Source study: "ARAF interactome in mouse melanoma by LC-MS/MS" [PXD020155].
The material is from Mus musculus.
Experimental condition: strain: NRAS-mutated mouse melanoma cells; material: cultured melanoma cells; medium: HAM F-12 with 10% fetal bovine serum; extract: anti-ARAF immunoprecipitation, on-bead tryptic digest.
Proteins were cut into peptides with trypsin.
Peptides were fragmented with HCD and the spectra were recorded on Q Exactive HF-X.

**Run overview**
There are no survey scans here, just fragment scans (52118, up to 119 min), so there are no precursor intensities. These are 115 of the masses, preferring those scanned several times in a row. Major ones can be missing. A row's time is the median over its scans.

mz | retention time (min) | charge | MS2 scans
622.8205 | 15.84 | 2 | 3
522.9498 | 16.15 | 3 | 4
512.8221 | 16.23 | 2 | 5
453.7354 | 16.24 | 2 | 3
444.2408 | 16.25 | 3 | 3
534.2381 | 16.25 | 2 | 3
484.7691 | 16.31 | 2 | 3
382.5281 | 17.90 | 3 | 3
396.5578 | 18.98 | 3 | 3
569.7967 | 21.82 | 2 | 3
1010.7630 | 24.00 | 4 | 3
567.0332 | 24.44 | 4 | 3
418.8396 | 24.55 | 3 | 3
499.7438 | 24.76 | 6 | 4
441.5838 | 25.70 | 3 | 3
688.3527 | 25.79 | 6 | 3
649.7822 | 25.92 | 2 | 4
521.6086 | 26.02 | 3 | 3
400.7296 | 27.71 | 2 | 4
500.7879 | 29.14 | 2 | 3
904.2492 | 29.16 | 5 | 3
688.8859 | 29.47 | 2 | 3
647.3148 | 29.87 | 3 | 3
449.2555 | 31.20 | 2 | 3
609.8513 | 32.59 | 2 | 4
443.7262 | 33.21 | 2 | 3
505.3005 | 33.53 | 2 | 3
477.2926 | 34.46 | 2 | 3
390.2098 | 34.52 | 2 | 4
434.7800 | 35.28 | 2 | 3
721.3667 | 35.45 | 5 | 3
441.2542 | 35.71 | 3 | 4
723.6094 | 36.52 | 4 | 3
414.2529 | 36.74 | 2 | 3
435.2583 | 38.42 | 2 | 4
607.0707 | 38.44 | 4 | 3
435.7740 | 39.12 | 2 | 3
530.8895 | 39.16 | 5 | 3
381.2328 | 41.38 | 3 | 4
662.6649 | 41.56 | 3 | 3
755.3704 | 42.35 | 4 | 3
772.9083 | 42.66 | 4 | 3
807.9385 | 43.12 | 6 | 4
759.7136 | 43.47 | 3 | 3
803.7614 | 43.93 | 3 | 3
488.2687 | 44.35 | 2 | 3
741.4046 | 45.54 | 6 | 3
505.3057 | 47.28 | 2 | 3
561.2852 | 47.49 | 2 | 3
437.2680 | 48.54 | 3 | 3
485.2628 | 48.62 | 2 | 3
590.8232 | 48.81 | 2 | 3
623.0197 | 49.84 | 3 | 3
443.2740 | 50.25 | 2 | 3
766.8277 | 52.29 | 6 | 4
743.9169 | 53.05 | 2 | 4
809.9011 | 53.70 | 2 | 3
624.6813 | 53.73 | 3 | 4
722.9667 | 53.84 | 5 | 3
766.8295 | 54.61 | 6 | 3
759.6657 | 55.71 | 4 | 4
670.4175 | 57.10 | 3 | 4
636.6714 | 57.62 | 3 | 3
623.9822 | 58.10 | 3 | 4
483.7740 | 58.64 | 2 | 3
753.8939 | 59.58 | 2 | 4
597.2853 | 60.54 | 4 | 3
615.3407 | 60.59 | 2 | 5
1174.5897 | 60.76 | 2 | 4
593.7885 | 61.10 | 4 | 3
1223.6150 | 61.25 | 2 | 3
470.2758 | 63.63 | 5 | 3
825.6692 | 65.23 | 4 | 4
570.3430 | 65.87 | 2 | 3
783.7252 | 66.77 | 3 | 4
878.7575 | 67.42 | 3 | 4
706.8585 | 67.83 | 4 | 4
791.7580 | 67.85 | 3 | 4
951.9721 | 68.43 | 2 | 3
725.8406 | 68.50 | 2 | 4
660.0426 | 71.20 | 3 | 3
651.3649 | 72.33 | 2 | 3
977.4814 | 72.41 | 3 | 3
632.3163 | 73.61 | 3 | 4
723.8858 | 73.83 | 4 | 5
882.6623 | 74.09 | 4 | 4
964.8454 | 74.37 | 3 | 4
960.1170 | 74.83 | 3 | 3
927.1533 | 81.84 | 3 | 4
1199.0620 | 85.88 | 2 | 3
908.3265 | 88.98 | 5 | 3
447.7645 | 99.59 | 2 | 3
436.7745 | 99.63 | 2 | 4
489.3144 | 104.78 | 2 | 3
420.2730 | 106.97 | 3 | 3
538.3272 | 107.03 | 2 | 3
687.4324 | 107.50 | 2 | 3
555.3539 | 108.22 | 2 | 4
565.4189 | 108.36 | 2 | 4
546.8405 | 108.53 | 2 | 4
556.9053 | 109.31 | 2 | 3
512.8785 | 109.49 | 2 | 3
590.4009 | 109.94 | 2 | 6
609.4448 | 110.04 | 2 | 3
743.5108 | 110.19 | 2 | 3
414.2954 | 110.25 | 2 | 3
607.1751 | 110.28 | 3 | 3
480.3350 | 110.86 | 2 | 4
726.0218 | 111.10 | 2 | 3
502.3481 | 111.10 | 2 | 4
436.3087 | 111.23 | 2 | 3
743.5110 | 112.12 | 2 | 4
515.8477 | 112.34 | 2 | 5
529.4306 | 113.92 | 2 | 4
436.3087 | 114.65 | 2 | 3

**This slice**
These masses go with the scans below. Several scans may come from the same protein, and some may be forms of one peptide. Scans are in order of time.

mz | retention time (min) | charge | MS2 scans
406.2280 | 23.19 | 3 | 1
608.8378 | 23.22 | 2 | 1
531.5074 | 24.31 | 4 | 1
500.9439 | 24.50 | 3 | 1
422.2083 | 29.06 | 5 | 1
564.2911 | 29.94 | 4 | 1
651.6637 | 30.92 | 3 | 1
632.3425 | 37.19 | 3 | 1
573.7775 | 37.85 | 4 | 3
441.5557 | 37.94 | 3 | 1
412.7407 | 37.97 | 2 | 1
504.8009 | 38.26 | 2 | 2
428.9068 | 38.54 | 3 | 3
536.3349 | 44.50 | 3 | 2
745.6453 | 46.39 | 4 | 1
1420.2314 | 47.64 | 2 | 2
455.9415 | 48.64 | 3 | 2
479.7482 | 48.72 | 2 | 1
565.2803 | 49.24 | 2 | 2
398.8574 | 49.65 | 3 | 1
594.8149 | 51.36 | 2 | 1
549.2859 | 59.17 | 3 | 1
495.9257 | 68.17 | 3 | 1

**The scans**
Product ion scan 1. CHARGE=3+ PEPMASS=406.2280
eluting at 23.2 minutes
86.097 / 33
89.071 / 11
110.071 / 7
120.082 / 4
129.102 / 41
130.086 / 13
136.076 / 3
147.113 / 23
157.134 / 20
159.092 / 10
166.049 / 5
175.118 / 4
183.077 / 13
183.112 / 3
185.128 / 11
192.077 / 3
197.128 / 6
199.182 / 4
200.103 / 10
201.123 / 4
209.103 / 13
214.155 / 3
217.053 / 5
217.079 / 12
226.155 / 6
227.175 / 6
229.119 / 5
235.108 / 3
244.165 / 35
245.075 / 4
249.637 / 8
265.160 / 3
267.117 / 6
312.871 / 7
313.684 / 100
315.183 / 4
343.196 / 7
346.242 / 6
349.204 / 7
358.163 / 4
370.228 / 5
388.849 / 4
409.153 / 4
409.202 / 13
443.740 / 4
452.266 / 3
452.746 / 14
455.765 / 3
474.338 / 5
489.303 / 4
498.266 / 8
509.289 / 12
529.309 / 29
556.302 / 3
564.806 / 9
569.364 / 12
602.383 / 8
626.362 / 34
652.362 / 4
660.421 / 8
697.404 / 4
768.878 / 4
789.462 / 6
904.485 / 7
Fragment annotation:
| m/z | ion |
|---|---|
| 147.113 | y1 |
| 346.242 | y3 |
| 474.338 | y4 |
| 660.421 | y5 |
| 789.462 | y6 |
| 904.485 | y7 |
| 452.746 | y7++ |
| 509.289 | y8++ |
| 200.103 | b2 |
| 129.102 | y1-H2O |
| 130.086 | y1-NH3 |
| 443.740 | y7-H2O++ |
| 564.806 | y9-NH3++ |
| 183.077 | b2-NH3 |
| 86.097 | imm L/I |
| 159.092 | imm W |
Candidate sequences:
  AQLDEWKAKK - almost certain
Protein: RNA-binding protein 25 (Rbm25, B2RY56)

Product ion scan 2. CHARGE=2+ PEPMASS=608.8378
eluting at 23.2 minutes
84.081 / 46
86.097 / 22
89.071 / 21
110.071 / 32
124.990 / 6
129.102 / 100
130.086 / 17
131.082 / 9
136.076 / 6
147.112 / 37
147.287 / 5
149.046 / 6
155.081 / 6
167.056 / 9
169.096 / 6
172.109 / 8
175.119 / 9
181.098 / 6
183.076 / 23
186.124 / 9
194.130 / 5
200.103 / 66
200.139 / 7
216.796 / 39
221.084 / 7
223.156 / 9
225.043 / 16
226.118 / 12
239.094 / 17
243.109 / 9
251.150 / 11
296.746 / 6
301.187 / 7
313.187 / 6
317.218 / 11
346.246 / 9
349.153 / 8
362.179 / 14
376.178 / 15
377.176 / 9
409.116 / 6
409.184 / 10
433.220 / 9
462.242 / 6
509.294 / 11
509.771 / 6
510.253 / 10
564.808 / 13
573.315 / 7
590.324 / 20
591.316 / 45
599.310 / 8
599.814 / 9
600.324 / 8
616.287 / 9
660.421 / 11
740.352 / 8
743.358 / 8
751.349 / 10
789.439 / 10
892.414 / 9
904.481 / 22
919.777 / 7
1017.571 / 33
The same neutral mass as scan 1, at another charge and at about the same time. Shared peaks include that scan's b2, y1, y3, y5, y7 and y8++.
Fragment annotation:
| m/z | ion |
|---|---|
| 147.112 | y1 |
| 346.246 | y3 |
| 660.421 | y5 |
| 904.481 | y7 |
| 1017.571 | y8 |
| 509.294 | y8++ |
| 573.315 | y9++ |
| 200.103 | b2 |
| 313.187 | b3 |
| 129.102 | y1-H2O |
| 130.086 | y1-NH3 |
| 564.808 | y9-NH3++ |
| 183.076 | b2-NH3 |
| 172.109 | a2 |
| 600.324 | precursor-NH3++ |
| 84.081 | imm K-NH3 |
| 86.097 | imm L/I |
Candidate sequences:
  AQLDEWKAKK - almost certain
Protein: RNA-binding protein 25 (Rbm25, B2RY56)

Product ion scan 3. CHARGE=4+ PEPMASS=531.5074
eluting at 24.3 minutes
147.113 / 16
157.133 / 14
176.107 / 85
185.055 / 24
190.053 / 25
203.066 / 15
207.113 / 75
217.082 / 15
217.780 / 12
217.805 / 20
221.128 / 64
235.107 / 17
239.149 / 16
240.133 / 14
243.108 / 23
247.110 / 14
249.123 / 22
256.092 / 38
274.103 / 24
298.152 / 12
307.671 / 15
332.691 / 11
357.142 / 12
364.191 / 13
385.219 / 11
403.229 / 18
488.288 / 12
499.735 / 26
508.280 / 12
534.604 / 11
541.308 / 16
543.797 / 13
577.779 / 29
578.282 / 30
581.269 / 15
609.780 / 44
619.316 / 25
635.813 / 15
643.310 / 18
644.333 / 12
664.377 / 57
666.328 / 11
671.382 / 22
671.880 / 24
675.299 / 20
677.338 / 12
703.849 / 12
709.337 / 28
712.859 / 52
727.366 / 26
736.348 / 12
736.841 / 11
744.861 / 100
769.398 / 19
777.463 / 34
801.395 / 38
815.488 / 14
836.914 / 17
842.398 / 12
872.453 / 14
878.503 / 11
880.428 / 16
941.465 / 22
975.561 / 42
Fragment annotation:
| m/z | ion |
|---|---|
| 147.113 | y1 |
| 541.308 | y4 |
| 727.366 | y6 |
| 364.191 | y6++ |
| 842.398 | y7 |
| 941.465 | y8 |
| 635.813 | y11++ |
| 709.337 | y12++ |
| 744.861 | y13++ |
| 801.395 | y14++ |
| 534.604 | y14+++ |
| 836.914 | y15++ |
| 880.428 | y16++ |
| 249.123 | b2 |
| 677.338 | y12-CH4SO++ |
| 712.859 | y13-CH4SO++ |
| 736.348 | y13-NH3++ |
| 769.398 | y14-CH4SO++ |
| 221.128 | a2 |
| 256.092 | internal DSA-H2O |
| 274.103 | internal DSA |
Candidate sequences:
  FTDSAIAM[Oxidation]NSKVN[Deamidated]GEHKEK - almost certain
Protein: Ataxin-2-like protein (Atxn2l, Q7TQH0)

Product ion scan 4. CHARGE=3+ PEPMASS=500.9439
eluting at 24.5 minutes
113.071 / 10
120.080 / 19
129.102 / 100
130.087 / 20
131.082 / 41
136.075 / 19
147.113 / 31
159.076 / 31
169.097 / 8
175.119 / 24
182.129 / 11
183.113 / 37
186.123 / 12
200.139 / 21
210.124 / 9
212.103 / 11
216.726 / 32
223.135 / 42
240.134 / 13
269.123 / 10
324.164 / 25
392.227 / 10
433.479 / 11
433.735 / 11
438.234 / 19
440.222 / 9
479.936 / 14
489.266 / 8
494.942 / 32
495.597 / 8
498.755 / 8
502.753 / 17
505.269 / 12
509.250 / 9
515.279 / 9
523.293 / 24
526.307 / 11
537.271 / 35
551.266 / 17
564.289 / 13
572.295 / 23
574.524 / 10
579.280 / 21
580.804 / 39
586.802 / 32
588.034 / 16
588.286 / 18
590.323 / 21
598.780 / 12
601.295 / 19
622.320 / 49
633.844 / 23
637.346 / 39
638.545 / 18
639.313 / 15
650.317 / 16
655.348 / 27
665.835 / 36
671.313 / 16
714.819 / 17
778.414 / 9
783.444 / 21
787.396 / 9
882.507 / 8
Fragment annotation:
| m/z | ion |
|---|---|
| 147.113 | y1 |
| 526.307 | y5 |
| 655.348 | y6 |
| 783.444 | y7 |
| 392.227 | y7++ |
| 882.507 | y8 |
| 523.293 | y9++ |
| 580.804 | y10++ |
| 637.346 | y11++ |
| 129.102 | y1-H2O |
| 130.087 | y1-NH3 |
| 572.295 | y10-NH3++ |
| 210.124 | b2-H2O |
| 438.234 | b4-H2O |
| 601.295 | b5-H2O |
| 200.139 | a2 |
| 494.942 | precursor-H2O+++ |
| 136.075 | imm Y |
Candidate sequences:
  QVLDYVKEGGHKK - almost certain
Protein: FERM, ARHGEF and pleckstrin domain-containing protein 1 (Farp1, F8VPU2)

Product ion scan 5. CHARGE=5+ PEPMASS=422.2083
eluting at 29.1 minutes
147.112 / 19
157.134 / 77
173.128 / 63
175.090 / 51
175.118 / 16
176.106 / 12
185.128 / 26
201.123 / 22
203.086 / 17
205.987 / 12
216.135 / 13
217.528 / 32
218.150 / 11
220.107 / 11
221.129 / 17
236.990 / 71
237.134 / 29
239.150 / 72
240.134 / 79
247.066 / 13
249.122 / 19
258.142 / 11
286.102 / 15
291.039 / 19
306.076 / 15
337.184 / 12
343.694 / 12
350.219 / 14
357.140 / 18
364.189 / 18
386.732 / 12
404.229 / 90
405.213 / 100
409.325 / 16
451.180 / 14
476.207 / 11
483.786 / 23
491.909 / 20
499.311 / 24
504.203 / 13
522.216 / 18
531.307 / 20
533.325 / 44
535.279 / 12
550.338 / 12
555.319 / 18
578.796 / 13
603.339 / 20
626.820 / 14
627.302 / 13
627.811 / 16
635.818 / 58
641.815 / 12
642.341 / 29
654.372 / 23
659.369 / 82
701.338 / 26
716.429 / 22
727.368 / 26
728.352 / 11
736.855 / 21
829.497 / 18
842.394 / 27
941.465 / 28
Compared with scan 3, the neutral mass is about 16.00 Da lighter. Recurring here: that scan's b2, y1, y6, y6++, y7, y8 and y11++. Shifted by that mass, divided by the ion's charge: scan 3's y12++ to 701.338, y13++ to 736.855.
Fragment annotation:
| m/z | ion |
|---|---|
| 147.112 | y1 |
| 727.368 | y6 |
| 364.189 | y6++ |
| 842.394 | y7 |
| 941.465 | y8 |
| 535.279 | y9++ |
| 578.796 | y10++ |
| 635.818 | y11++ |
| 701.338 | y12++ |
| 736.855 | y13++ |
| 249.122 | b2 |
| 451.180 | b4 |
| 522.216 | b5 |
| 258.142 | y2-H2O |
| 626.820 | y11-H2O++ |
| 627.302 | y11-NH3++ |
| 728.352 | y13-NH3++ |
| 504.203 | b5-H2O |
| 221.129 | a2 |
Candidate sequences:
  FTDSAIAMNSKVN[Deamidated]GEHKEK - almost certain
Protein: Ataxin-2-like protein (Atxn2l, Q7TQH0)

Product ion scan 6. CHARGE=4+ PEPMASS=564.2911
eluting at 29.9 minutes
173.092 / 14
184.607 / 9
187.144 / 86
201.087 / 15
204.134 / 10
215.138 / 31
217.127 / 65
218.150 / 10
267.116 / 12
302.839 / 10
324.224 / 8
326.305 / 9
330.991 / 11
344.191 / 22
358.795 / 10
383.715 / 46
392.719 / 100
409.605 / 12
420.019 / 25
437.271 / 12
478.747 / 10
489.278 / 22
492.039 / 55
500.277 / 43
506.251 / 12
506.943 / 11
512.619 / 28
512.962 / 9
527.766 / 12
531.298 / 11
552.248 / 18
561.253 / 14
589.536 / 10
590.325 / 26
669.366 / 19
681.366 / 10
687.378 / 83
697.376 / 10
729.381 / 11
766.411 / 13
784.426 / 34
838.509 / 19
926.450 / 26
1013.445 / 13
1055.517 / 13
Fragment annotation:
| m/z | ion |
|---|---|
| 489.278 | y5 |
| 590.325 | y6 |
| 687.378 | y7 |
| 344.191 | y7++ |
| 784.426 | y8 |
| 392.719 | y8++ |
| 215.138 | b2 |
| 669.366 | y7-H2O |
| 383.715 | y8-H2O++ |
| 187.144 | a2 |
| 173.092 | internal EA-CO |
| 201.087 | internal EA |
Candidate sequences:
  TLSSPSNRPSGEASVPPTSAVGR - about even
Protein: a variant or close relative of Ataxin-2-like protein (Atxn2l, Q7TQH0), if the peptide is right

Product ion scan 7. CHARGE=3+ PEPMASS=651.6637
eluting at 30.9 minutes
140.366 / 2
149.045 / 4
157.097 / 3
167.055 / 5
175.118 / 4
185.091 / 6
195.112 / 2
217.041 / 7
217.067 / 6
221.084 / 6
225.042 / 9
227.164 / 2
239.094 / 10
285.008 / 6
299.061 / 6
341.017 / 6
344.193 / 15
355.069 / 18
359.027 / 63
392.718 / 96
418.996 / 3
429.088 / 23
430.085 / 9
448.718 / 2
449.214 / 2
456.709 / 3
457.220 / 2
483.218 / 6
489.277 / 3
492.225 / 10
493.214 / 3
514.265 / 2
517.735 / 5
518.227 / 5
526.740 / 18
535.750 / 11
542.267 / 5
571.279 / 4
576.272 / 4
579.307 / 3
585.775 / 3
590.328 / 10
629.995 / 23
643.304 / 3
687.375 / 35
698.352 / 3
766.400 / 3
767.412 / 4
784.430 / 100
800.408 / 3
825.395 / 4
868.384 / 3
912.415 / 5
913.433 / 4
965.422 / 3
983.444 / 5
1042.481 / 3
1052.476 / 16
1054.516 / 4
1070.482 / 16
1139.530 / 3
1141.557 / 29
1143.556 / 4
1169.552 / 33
Fragment annotation:
| m/z | ion |
|---|---|
| 175.118 | y1 |
| 489.277 | y5 |
| 590.328 | y6 |
| 687.375 | y7 |
| 344.193 | y7++ |
| 784.430 | y8 |
| 392.718 | y8++ |
| 185.091 | b2 |
| 542.267 | b5 |
| 912.415 | b9 |
| 456.709 | b9++ |
| 983.444 | b10 |
| 492.225 | b10++ |
| 1070.482 | b11 |
| 535.750 | b11++ |
| 1169.552 | b12 |
| 767.412 | y8-NH3 |
| 483.218 | b10-H2O++ |
| 1052.476 | b11-H2O |
| 526.740 | b11-H2O++ |
| 576.272 | b12-H2O++ |
| 157.097 | a2 |
| 1042.481 | a11 |
| 1141.557 | a12 |
| 195.112 | internal PP |
Candidate sequences:
  SPSNRPSGEASVPPTSAVGR - almost certain
Protein: a variant or close relative of Ataxin-2-like protein (Atxn2l, Q7TQH0)

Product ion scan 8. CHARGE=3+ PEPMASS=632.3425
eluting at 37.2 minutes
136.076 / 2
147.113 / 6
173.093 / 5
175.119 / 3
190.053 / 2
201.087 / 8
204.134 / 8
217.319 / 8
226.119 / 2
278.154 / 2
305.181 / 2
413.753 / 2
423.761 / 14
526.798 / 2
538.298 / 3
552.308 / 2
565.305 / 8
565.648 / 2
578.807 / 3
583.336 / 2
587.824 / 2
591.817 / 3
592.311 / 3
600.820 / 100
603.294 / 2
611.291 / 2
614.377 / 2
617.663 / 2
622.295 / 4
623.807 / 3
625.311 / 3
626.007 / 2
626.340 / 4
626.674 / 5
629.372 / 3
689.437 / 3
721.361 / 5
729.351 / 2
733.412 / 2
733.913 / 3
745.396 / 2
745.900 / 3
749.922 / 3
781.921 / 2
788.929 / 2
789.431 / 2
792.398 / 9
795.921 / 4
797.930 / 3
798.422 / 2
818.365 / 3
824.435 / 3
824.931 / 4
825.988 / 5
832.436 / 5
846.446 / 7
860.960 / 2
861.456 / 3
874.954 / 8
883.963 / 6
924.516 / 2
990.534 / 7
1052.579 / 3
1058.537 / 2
Fragment annotation:
| m/z | ion |
|---|---|
| 147.113 | y1 |
| 278.154 | y2 |
| 689.437 | y6 |
| 413.753 | y7++ |
| 1052.579 | y9 |
| 526.798 | y9++ |
| 583.336 | y10++ |
| 733.412 | y13++ |
| 797.930 | y14++ |
| 201.087 | b2 |
| 729.351 | b7 |
| 603.294 | b11++ |
| 788.929 | y14-H2O++ |
| 789.431 | y14-NH3++ |
| 173.093 | a2 |
| 626.007 | precursor-H2O+++ |
| 626.340 | precursor-NH3+++ |
| 626.674 | precursor-NH3+++ 13C |
| 733.913 | y13++ 13C |
Candidate sequences:
  AEVEGKDLPEHAVLKMK at M+1 - highly likely
Protein: Heterogeneous nuclear ribonucleoprotein U (Hnrnpu, Q8VEK3)

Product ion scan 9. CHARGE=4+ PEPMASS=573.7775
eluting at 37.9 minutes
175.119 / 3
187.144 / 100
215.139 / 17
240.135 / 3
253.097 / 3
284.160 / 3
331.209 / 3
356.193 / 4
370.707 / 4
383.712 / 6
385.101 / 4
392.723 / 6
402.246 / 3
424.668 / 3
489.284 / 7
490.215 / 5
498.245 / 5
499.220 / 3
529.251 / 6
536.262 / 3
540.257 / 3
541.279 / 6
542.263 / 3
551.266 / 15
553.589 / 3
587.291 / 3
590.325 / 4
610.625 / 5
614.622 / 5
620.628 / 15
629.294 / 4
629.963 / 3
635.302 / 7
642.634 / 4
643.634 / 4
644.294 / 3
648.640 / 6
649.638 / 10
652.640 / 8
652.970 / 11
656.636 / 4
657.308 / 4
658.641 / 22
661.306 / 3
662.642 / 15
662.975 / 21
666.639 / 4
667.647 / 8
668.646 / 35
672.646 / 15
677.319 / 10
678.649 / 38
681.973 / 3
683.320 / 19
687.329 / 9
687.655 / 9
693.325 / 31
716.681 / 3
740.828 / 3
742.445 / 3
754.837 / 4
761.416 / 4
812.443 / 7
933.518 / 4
Fragment annotation:
| m/z | ion |
|---|---|
| 175.119 | y1 |
| 331.209 | y3 |
| 402.246 | y4 |
| 489.284 | y5 |
| 590.325 | y6 |
| 392.723 | y8++ |
| 635.302 | y19+++ |
| 693.325 | y21+++ |
| 215.139 | b2 |
| 687.329 | b7 |
| 754.837 | b15++ |
| 383.712 | y8-H2O++ |
| 284.160 | b3-H2O |
| 187.144 | a2 |
Candidate sequences:
  TLSSPSNRPSGEASVPPTSAVGR plus a calcium ion in place of two protons (+37.947 Da), site not determined - about even
Protein: a variant or close relative of Ataxin-2-like protein (Atxn2l, Q7TQH0), if the peptide is right

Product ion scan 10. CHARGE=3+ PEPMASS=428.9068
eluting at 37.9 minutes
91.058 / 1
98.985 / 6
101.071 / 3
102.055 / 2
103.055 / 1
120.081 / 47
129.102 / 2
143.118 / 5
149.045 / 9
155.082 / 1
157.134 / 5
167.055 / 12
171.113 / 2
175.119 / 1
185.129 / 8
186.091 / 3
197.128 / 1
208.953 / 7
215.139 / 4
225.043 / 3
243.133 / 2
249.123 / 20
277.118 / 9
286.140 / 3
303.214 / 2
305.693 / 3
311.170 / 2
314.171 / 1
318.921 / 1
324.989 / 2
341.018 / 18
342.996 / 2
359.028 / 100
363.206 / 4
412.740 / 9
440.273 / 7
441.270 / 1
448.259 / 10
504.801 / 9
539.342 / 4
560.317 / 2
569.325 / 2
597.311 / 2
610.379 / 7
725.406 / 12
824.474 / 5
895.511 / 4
Fragment annotation:
| m/z | ion |
|---|---|
| 303.214 | y2 |
| 440.273 | y3 |
| 539.342 | y4 |
| 610.379 | y5 |
| 305.693 | y5++ |
| 725.406 | y6 |
| 363.206 | y6++ |
| 824.474 | y7 |
| 412.740 | y7++ |
| 895.511 | y8 |
| 448.259 | y8++ |
| 504.801 | y9++ |
| 569.325 | y10++ |
| 277.118 | b2 |
| 129.102 | y1-H2O |
| 249.123 | a2 |
| 143.118 | internal AV-CO |
| 157.134 | internal LA-CO |
| 171.113 | internal AV |
| 185.129 | internal LA |
| 215.139 | internal EL-CO |
| 243.133 | internal EL |
| 286.140 | internal AVD |
| 314.171 | internal ELA |
| 102.055 | imm E |
| 120.081 | imm F |
Candidate sequences:
  FELAVDAVHRK - almost certain
Protein: Ataxin-2-like protein (Atxn2l, Q7TQH0)

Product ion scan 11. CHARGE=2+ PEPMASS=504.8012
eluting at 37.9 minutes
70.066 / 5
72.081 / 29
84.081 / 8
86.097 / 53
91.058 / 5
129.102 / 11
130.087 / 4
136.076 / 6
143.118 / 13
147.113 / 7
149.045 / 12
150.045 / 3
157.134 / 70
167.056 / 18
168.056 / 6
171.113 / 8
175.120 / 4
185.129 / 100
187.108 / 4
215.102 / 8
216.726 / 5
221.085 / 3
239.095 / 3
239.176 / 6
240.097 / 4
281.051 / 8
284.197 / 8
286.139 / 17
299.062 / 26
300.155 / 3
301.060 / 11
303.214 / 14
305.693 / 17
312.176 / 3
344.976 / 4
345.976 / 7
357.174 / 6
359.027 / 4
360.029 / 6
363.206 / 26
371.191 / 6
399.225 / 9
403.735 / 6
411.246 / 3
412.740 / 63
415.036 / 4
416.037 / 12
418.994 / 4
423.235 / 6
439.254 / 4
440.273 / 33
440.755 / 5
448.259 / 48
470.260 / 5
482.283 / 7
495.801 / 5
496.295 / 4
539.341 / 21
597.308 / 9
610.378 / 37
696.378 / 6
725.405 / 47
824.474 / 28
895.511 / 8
Relative to scan 10, this peptide measures about 276.11 Da lighter. The peaks in common include that scan's y5, y5++, y6, y6++, y7, y7++, y8 and y8++.
Fragment annotation:
| m/z | ion |
|---|---|
| 147.113 | y1 |
| 303.214 | y2 |
| 440.273 | y3 |
| 539.341 | y4 |
| 610.378 | y5 |
| 305.693 | y5++ |
| 725.405 | y6 |
| 363.206 | y6++ |
| 824.474 | y7 |
| 412.740 | y7++ |
| 895.511 | y8 |
| 448.259 | y8++ |
| 185.129 | b2 |
| 284.197 | b3 |
| 399.225 | b4 |
| 470.260 | b5 |
| 129.102 | y1-H2O |
| 130.087 | y1-NH3 |
| 403.735 | y7-H2O++ |
| 439.254 | y8-H2O++ |
| 423.235 | b8-NH3++ |
| 157.134 | a2 |
| 495.801 | precursor-H2O++ |
| 143.118 | internal AV-CO |
| 171.113 | internal AV |
| 187.108 | internal VD-CO |
| 215.102 | internal VD |
| 286.139 | internal AVD |
| 357.174 | internal AVDA |
| 72.081 | imm V |
| 84.081 | imm K-NH3 |
| 86.097 | imm L/I |
Candidate sequences:
  LAVDAVHRK - almost certain
Protein: Ataxin-2-like protein (Atxn2l, Q7TQH0)

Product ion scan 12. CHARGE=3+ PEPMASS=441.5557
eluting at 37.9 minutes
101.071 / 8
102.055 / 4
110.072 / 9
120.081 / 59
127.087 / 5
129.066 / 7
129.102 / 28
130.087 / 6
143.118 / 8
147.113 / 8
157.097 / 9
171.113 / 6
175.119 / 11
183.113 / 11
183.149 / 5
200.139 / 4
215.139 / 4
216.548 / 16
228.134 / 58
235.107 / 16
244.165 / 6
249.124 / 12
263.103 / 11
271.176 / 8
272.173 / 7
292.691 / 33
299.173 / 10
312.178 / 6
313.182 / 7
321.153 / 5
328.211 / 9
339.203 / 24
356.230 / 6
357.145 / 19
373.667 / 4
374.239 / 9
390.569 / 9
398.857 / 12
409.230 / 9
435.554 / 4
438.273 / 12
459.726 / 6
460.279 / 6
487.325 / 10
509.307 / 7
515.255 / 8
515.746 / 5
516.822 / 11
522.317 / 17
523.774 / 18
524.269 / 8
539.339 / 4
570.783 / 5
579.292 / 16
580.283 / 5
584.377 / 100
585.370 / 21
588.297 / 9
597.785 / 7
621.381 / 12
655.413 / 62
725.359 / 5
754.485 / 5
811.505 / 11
Fragment annotation:
| m/z | ion |
|---|---|
| 147.113 | y1 |
| 539.339 | y4 |
| 523.774 | y9++ |
| 588.297 | y10++ |
| 129.102 | y1-H2O |
| 130.087 | y1-NH3 |
| 522.317 | y4-NH3 |
| 373.667 | y6-NH3++ |
| 515.255 | y9-NH3++ |
| 579.292 | y10-H2O++ |
| 249.124 | a2 |
| 435.554 | precursor-H2O+++ |
| 102.055 | imm E |
| 110.072 | imm H |
| 120.081 | imm F |
Candidate sequences:
  FELAVDAVHRK with a calcium ion in place of two protons (+37.947 Da) (unlocalised) - about even
Protein: Ataxin-2-like protein (Atxn2l, Q7TQH0), if the peptide is right

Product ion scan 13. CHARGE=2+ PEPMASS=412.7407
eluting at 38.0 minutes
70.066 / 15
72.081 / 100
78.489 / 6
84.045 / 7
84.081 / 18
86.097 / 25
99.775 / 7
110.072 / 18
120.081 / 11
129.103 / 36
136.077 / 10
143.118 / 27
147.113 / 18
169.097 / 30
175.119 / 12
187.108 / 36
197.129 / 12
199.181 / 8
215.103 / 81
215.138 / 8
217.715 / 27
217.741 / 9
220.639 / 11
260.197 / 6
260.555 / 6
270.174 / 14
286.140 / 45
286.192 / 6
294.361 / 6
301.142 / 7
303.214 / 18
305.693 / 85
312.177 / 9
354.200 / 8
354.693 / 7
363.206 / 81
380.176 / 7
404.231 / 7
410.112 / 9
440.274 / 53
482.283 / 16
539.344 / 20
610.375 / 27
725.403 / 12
Against scan 11, this peptide measures about 184.12 Da lighter. Recurring here: that scan's y1, y2, y3, y4, y5, y5++, y6 and y6++. Moved by the same mass: that scan's b4 to 215.103 (b2 here), b5 to 286.140 (b3 here).
Fragment annotation:
| m/z | ion |
|---|---|
| 147.113 | y1 |
| 303.214 | y2 |
| 440.274 | y3 |
| 539.344 | y4 |
| 270.174 | y4++ |
| 610.375 | y5 |
| 305.693 | y5++ |
| 725.403 | y6 |
| 363.206 | y6++ |
| 215.103 | b2 |
| 286.140 | b3 |
| 129.103 | y1-H2O |
| 286.192 | y2-NH3 |
| 354.200 | y6-H2O++ |
| 354.693 | y6-NH3++ |
| 187.108 | a2 |
| 404.231 | precursor-NH3++ |
| 72.081 | imm V |
| 84.081 | imm K-NH3 |
| 110.072 | imm H |
Candidate sequences:
  VDAVHRK - almost certain
Protein: Ataxin-2-like protein (Atxn2l, Q7TQH0)

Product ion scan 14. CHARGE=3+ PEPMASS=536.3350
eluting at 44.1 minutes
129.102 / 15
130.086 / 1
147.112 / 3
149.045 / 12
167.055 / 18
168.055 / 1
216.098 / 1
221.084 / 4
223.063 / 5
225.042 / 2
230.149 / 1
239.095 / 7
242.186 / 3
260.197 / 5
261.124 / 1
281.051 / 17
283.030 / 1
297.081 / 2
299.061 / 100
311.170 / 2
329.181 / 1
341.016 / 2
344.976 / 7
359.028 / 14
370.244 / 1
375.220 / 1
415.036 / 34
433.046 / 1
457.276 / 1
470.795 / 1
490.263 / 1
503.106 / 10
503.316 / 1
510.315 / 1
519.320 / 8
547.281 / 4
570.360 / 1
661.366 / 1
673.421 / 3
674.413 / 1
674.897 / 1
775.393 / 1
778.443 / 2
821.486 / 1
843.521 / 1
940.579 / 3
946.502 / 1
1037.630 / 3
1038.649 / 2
Fragment annotation:
| m/z | ion |
|---|---|
| 147.112 | y1 |
| 260.197 | y2 |
| 375.220 | y3 |
| 503.316 | y4 |
| 673.421 | y6 |
| 843.521 | y8 |
| 940.579 | y9 |
| 470.795 | y9++ |
| 1037.630 | y10 |
| 519.320 | y10++ |
| 242.186 | b2 |
| 370.244 | b3 |
| 457.276 | b4 |
| 570.360 | b5 |
| 821.486 | b8 |
| 129.102 | y1-H2O |
| 130.086 | y1-NH3 |
| 510.315 | y10-H2O++ |
| 674.897 | y13-NH3++ |
Candidate sequences:
  LKQSLPPGLAVKDLK - highly likely
Protein: Large ribosomal subunit protein eL38 (Rpl38, Q9JJI8)

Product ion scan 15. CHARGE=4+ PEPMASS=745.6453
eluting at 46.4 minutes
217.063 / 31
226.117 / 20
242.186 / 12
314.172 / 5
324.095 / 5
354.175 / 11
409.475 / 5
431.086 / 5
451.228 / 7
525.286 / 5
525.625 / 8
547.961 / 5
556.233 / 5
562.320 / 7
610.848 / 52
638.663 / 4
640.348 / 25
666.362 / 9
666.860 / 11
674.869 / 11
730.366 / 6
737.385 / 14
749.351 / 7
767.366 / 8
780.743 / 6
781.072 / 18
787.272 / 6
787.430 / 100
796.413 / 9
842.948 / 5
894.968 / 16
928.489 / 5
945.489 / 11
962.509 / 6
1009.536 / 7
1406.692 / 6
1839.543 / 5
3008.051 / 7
Fragment annotation:
| m/z | ion |
|---|---|
| 562.320 | y10++ |
| 610.848 | y11++ |
| 674.869 | y12++ |
| 787.430 | y14++ |
| 525.286 | y14+++ |
| 894.968 | y16++ |
| 945.489 | y17++ |
| 1009.536 | y18++ |
| 780.743 | y21+++ |
| 640.348 | b5 |
| 962.509 | b8 |
| 1406.692 | b12 |
| 666.362 | y12-NH3++ |
| 842.948 | y15-NH3++ |
| 226.117 | internal PQ |
| 242.186 | internal LK |
| 354.175 | internal PQQ |
| 451.228 | internal QPPQ |
| 525.625 | y14+++ 13C |
| 666.860 | y12-NH3++ 13C |
Candidate sequences:
  [Acetyl]-MLKPQPPQQTSQPQQPPPTQQAVARR - highly likely
Protein: Ataxin-2-like protein (Atxn2l, Q7TQH0)

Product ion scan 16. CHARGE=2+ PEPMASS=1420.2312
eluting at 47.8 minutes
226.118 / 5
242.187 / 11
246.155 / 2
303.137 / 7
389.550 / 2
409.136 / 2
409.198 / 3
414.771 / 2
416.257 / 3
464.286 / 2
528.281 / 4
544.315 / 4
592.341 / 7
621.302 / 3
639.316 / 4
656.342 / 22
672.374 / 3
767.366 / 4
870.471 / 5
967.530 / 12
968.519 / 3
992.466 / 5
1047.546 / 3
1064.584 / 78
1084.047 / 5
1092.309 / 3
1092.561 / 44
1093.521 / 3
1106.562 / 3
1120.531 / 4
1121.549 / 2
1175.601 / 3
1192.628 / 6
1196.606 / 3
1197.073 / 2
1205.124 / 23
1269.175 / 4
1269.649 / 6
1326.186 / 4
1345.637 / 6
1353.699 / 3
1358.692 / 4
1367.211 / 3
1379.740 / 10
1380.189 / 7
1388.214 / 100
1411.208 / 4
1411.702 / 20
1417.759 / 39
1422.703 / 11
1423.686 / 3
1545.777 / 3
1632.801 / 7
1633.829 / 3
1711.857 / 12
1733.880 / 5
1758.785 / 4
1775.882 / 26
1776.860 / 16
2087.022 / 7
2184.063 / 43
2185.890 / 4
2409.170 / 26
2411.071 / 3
Fragment annotation:
| m/z | ion |
|---|---|
| 246.155 | y2 |
| 416.257 | y4 |
| 544.315 | y5 |
| 672.374 | y6 |
| 870.471 | y8 |
| 967.530 | y9 |
| 1064.584 | y10 |
| 1192.628 | y11 |
| 1417.759 | y13 |
| 1733.880 | y16 |
| 2087.022 | y19 |
| 1092.561 | y20++ |
| 1205.124 | y22++ |
| 1269.175 | y23++ |
| 303.137 | b2 |
| 528.281 | b4 |
| 656.342 | b5 |
| 1106.562 | b9 |
| 1422.703 | b12 |
| 1775.882 | b15 |
| 1047.546 | y10-NH3 |
| 1175.601 | y11-NH3 |
| 1084.047 | y20-NH3++ |
| 1196.606 | y22-NH3++ |
| 464.286 | b4-CH4SO |
| 592.341 | b5-CH4SO |
| 639.316 | b5-NH3 |
| 1411.208 | precursor-H2O++ |
| 1411.702 | precursor-NH3++ |
| 226.118 | internal PQ |
| 242.187 | internal LK |
Candidate sequences:
  [Acetyl]-M[Oxidation]LKPQPPQQTSQPQQPPPTQQAVAR - almost certain
Protein: Ataxin-2-like protein (Atxn2l, Q7TQH0)

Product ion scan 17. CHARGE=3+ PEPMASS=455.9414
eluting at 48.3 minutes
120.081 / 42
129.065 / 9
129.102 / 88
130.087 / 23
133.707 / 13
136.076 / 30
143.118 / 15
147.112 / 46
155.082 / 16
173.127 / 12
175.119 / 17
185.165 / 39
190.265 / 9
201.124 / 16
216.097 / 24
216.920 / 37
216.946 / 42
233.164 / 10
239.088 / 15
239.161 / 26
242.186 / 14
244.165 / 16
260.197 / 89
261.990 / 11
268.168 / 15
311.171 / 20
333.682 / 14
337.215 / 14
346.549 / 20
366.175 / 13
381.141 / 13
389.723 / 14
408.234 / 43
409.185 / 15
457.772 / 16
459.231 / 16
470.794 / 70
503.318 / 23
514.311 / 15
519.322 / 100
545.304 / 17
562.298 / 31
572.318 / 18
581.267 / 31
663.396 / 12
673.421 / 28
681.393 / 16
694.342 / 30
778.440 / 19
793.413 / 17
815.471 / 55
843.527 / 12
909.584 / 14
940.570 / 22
Relative to scan 14, this peptide measures about 241.18 Da lighter. Recurring here: that scan's y1, y2, y4, y6, y8, y9++ and y10++. Moved by the same mass: scan 14's b4 to 216.097 (b2 here).
Fragment annotation:
| m/z | ion |
|---|---|
| 147.112 | y1 |
| 260.197 | y2 |
| 503.318 | y4 |
| 673.421 | y6 |
| 337.215 | y6++ |
| 843.527 | y8 |
| 470.794 | y9++ |
| 519.322 | y10++ |
| 346.549 | y10+++ |
| 216.097 | b2 |
| 129.102 | y1-H2O |
| 130.087 | y1-NH3 |
| 242.186 | y2-H2O |
| 311.171 | b3-H2O |
| 562.298 | b6-H2O |
| 545.304 | b11-NH3++ |
Candidate sequences:
  QSLPPGLAVKDLK - almost certain
Protein: Large ribosomal subunit protein eL38 (Rpl38, Q9JJI8)

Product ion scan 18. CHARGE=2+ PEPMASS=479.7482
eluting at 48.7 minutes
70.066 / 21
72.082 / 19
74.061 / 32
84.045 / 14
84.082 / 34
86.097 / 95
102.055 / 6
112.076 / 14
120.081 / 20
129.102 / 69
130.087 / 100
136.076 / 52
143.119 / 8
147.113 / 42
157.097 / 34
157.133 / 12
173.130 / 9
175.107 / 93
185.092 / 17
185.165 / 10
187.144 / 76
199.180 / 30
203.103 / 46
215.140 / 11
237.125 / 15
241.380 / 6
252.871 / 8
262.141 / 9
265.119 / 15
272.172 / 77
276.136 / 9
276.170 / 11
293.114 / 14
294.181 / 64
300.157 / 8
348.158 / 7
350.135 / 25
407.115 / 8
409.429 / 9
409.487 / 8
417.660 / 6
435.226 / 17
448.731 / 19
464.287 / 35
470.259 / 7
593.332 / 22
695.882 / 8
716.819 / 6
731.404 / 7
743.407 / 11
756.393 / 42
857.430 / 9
Fragment annotation:
| m/z | ion |
|---|---|
| 147.113 | y1 |
| 294.181 | y2 |
| 464.287 | y4 |
| 593.332 | y5 |
| 756.393 | y6 |
| 203.103 | b2 |
| 129.102 | y1-H2O |
| 130.087 | y1-NH3 |
| 276.170 | y2-H2O |
| 185.092 | b2-H2O |
| 348.158 | b3-H2O |
| 74.061 | a1 |
| 175.107 | a2 |
| 237.125 | internal TY-CO |
| 265.119 | internal TY |
| 293.114 | internal YE |
| 300.157 | internal EGI |
| 350.135 | internal YEG |
| 84.045 | imm E-H2O |
| 84.082 | imm K-NH3 |
| 86.097 | imm L/I |
| 102.055 | imm E |
| 120.081 | imm F |
| 136.076 | imm Y |
Candidate sequences:
  TTYEGIFK - almost certain
Protein: Ataxin-2-like protein (Atxn2l, Q7TQH0)

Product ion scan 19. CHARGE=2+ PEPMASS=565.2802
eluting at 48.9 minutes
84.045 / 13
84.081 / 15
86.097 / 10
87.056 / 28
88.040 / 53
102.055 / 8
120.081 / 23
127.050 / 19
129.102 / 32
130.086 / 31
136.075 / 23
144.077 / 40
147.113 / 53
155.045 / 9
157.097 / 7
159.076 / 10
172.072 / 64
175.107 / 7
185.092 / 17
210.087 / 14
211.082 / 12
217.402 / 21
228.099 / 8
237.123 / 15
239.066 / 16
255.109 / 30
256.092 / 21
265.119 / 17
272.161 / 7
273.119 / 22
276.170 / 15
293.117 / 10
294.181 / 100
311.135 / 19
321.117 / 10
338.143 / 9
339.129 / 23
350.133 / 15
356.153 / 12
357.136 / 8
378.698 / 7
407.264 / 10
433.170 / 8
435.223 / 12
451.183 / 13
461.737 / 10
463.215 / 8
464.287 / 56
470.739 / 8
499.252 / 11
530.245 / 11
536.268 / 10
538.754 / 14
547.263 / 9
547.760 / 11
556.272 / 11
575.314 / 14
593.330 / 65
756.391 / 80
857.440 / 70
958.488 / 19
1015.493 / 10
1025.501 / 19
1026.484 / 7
Compared with scan 18, this peptide measures about 171.06 Da heavier. Recurring here: that scan's y1, y2, y4, y5 and y6.
Fragment annotation:
| m/z | ion |
|---|---|
| 147.113 | y1 |
| 294.181 | y2 |
| 407.264 | y3 |
| 464.287 | y4 |
| 593.330 | y5 |
| 756.391 | y6 |
| 378.698 | y6++ |
| 857.440 | y7 |
| 958.488 | y8 |
| 172.072 | b2 |
| 273.119 | b3 |
| 129.102 | y1-H2O |
| 130.086 | y1-NH3 |
| 276.170 | y2-H2O |
| 575.314 | y5-H2O |
| 470.739 | y8-H2O++ |
| 499.252 | y9-H2O++ |
| 155.045 | b2-NH3 |
| 255.109 | b3-H2O |
| 256.092 | b3-NH3 |
| 356.153 | b4-H2O |
| 357.136 | b4-NH3 |
| 87.056 | a1 |
| 144.077 | a2 |
| 556.272 | precursor-H2O++ |
| 159.076 | internal GT |
| 237.123 | internal TY-CO |
| 265.119 | internal TY |
| 350.133 | internal YEG |
| 451.183 | internal TYEG |
| 463.215 | internal YEGI |
| 84.045 | imm E-H2O |
| 84.081 | imm K-NH3 |
| 86.097 | imm L/I |
| 102.055 | imm E |
| 120.081 | imm F |
| 136.075 | imm Y |
Candidate sequences:
  NGTTYEGIFK - almost certain
Protein: Ataxin-2-like protein (Atxn2l, Q7TQH0)

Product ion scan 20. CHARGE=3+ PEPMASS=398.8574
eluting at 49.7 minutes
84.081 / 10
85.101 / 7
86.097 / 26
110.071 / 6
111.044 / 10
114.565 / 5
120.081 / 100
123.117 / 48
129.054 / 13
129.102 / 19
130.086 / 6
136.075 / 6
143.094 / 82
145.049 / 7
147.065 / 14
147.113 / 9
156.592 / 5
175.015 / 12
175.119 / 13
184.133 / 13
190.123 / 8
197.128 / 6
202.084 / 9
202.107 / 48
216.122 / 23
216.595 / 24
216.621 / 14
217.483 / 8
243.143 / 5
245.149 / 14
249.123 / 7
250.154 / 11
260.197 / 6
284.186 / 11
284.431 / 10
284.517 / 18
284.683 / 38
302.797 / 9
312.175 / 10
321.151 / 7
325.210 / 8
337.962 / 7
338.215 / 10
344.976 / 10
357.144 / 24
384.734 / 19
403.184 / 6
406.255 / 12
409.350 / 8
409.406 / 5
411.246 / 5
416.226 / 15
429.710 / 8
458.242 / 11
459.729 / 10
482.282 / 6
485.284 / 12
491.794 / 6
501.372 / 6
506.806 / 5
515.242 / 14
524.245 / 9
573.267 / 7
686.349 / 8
Compared with scan 10, this peptide measures about 90.15 Da lighter. Moved by the same mass, divided by the ion's charge: scan 10's y8++ to 403.184 (y7++ here), y9++ to 459.729 (y8++ here), y10++ to 524.245 (y9++ here).
Fragment annotation:
| m/z | ion |
|---|---|
| 175.119 | y1 |
| 312.175 | y2 |
| 156.592 | y2++ |
| 411.246 | y3 |
| 482.282 | y4 |
| 403.184 | y7++ |
| 459.729 | y8++ |
| 524.245 | y9++ |
| 515.242 | y9-H2O++ |
| 249.123 | a2 |
| 86.097 | imm L/I |
| 110.071 | imm H |
| 120.081 | imm F |
Candidate sequences:
  FELAVDAVHR plus a calcium ion in place of two protons (+37.947 Da), site not determined - more likely than not
Protein: Ataxin-2-like protein (Atxn2l, Q7TQH0), if the peptide is right

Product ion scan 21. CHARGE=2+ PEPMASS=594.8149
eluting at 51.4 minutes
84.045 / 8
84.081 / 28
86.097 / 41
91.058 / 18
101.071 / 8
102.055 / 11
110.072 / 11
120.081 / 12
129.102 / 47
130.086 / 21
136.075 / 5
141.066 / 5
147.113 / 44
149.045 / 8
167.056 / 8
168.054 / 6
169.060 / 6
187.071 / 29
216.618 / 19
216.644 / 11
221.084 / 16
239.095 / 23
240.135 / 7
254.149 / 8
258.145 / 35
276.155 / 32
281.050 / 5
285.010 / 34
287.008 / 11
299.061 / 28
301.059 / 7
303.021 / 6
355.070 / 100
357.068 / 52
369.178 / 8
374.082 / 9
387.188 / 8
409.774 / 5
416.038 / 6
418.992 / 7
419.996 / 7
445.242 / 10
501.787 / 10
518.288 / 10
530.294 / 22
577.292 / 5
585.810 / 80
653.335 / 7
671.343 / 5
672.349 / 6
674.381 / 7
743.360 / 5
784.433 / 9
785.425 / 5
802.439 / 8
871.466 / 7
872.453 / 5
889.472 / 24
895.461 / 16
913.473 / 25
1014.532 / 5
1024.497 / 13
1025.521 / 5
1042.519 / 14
Fragment annotation:
| m/z | ion |
|---|---|
| 147.113 | y1 |
| 276.155 | y2 |
| 518.288 | y4 |
| 802.439 | y6 |
| 530.294 | y8++ |
| 258.145 | b2 |
| 387.188 | b3 |
| 671.343 | b5 |
| 913.473 | b7 |
| 1042.519 | b8 |
| 129.102 | y1-H2O |
| 130.086 | y1-NH3 |
| 784.433 | y6-H2O |
| 240.135 | b2-H2O |
| 369.178 | b3-H2O |
| 653.335 | b5-H2O |
| 895.461 | b7-H2O |
| 1024.497 | b8-H2O |
| 102.055 | a1 |
| 585.810 | precursor-H2O++ |
| 84.045 | imm E-H2O |
| 84.081 | imm K-NH3 |
| 86.097 | imm L/I |
| 101.071 | imm Q |
Candidate sequences:
  EKERQEIEK - highly likely
Protein: RNA-binding protein 25 (Rbm25, B2RY56)

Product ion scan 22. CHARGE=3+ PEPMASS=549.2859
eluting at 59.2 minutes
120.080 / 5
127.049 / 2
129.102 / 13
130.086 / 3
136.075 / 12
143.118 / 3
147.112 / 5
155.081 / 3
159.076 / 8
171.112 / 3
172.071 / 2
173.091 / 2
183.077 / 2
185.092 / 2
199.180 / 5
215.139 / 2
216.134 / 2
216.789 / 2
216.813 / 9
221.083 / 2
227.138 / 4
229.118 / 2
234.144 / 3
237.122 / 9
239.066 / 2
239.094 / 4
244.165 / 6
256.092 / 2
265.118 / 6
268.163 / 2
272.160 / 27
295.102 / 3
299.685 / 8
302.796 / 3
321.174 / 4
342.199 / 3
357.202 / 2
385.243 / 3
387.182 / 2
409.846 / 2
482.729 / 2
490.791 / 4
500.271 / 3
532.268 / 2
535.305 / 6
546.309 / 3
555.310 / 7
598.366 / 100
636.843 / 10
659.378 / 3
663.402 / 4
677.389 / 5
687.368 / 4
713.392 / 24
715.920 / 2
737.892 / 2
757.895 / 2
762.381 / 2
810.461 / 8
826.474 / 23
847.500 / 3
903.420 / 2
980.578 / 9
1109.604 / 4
Against scan 19, this peptide measures about 516.29 Da heavier. Recurring here: scan 19's b2 and y1. Moved by the same mass, divided by the ion's charge: scan 19's y2 to 810.461 (y7 here), y4 to 980.578 (y9 here), y5 to 1109.604 (y10 here), y6++ to 636.843 (y11++ here).
Fragment annotation:
| m/z | ion |
|---|---|
| 147.112 | y1 |
| 234.144 | y2 |
| 321.174 | y3 |
| 535.305 | y5 |
| 663.402 | y6 |
| 810.461 | y7 |
| 980.578 | y9 |
| 490.791 | y9++ |
| 1109.604 | y10 |
| 555.310 | y10++ |
| 636.843 | y11++ |
| 687.368 | y12++ |
| 737.892 | y13++ |
| 172.071 | b2 |
| 129.102 | y1-H2O |
| 130.086 | y1-NH3 |
| 216.134 | y2-H2O |
| 546.309 | y10-H2O++ |
| 757.895 | y14-NH3++ |
| 256.092 | b3-NH3 |
| 120.080 | imm F |
| 136.075 | imm Y |
Candidate sequences:
  NGTTYEGIFKTLSSK - almost certain
Protein: Ataxin-2-like protein (Atxn2l, Q7TQH0)

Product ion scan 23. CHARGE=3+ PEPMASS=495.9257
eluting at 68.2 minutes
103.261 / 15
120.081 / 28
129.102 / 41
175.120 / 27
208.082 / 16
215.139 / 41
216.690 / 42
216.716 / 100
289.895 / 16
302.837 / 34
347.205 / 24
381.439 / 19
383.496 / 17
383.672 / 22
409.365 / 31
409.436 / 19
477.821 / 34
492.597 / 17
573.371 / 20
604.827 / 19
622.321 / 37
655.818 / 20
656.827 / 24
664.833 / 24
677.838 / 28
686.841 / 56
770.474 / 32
Fragment annotation:
| m/z | ion |
|---|---|
| 175.120 | y1 |
| 347.205 | y3 |
| 573.371 | y5 |
| 622.321 | y10++ |
| 686.841 | y11++ |
| 383.672 | b6++ |
| 677.838 | y11-H2O++ |
| 215.139 | a2 |
| 120.081 | imm F |
Candidate sequences:
  IEEIKDFLLTAR and a calcium ion in place of two protons (+37.947 Da), position not fixed by the fragments - highly likely
Protein: Large ribosomal subunit protein eL38 (Rpl38, Q9JJI8)

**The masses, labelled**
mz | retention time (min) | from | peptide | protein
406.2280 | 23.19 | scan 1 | AQLDEWKAKK | Rbm25
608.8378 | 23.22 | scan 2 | AQLDEWKAKK | Rbm25
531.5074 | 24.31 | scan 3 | FTDSAIAM[Oxidation]NSKVN[Deamidated]GEHKEK | Atxn2l
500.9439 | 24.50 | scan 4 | QVLDYVKEGGHKK | Farp1
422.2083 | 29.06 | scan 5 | FTDSAIAMNSKVN[Deamidated]GEHKEK | Atxn2l
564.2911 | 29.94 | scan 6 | TLSSPSNRPSGEASVPPTSAVGR (uncertain) | a variant or close relative of Atxn2l, if the peptide is right
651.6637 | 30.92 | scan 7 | SPSNRPSGEASVPPTSAVGR | a variant or close relative of Atxn2l
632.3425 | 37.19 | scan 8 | AEVEGKDLPEHAVLKMK at M+1 | Hnrnpu
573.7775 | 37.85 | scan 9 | TLSSPSNRPSGEASVPPTSAVGR with a calcium ion in place of two protons (+37.947 Da); the site is not settled (only a guess) | a variant or close relative of Atxn2l, if the peptide is right
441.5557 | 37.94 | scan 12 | FELAVDAVHRK, carrying a calcium ion in place of two protons (+37.947 Da) at an undetermined site (only a guess) | Atxn2l, if the peptide is right
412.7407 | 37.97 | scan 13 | VDAVHRK | Atxn2l
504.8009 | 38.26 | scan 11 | LAVDAVHRK | Atxn2l
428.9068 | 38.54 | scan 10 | FELAVDAVHRK | Atxn2l
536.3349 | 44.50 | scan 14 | LKQSLPPGLAVKDLK | Rpl38
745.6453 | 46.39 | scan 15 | [Acetyl]-MLKPQPPQQTSQPQQPPPTQQAVARR | Atxn2l
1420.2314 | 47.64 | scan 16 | [Acetyl]-M[Oxidation]LKPQPPQQTSQPQQPPPTQQAVAR | Atxn2l
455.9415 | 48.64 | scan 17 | QSLPPGLAVKDLK | Rpl38
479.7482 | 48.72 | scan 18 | TTYEGIFK | Atxn2l
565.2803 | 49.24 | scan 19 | NGTTYEGIFK | Atxn2l
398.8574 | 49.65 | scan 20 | FELAVDAVHR + a calcium ion in place of two protons (+37.947 Da) (site open) (uncertain) | Atxn2l, if the peptide is right
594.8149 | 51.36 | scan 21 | EKERQEIEK | Rbm25
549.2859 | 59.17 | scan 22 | NGTTYEGIFKTLSSK | Atxn2l
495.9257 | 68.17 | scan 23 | IEEIKDFLLTAR plus a calcium ion in place of two protons (+37.947 Da), site not determined | Rpl38

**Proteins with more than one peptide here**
- Scans 1, 2 and 21: 2 peptides of RNA-binding protein 25 (Rbm25, B2RY56). These scans cover residues 167-176 and 298-306 of its 838 residues.
- Scans 3, 5, 7, 10, 11, 13, 15, 16, 18, 19 and 22: 10 peptides of Ataxin-2-like protein (Atxn2l, Q7TQH0) or of its close relatives. Scans 6, 9, 12 and 20 may belong here too.
- Scans 14, 17 and 23: 3 peptides of Large ribosomal subunit protein eL38 (Rpl38, Q9JJI8). These scans cover residues 5-16 and 56-70 of its 70 residues.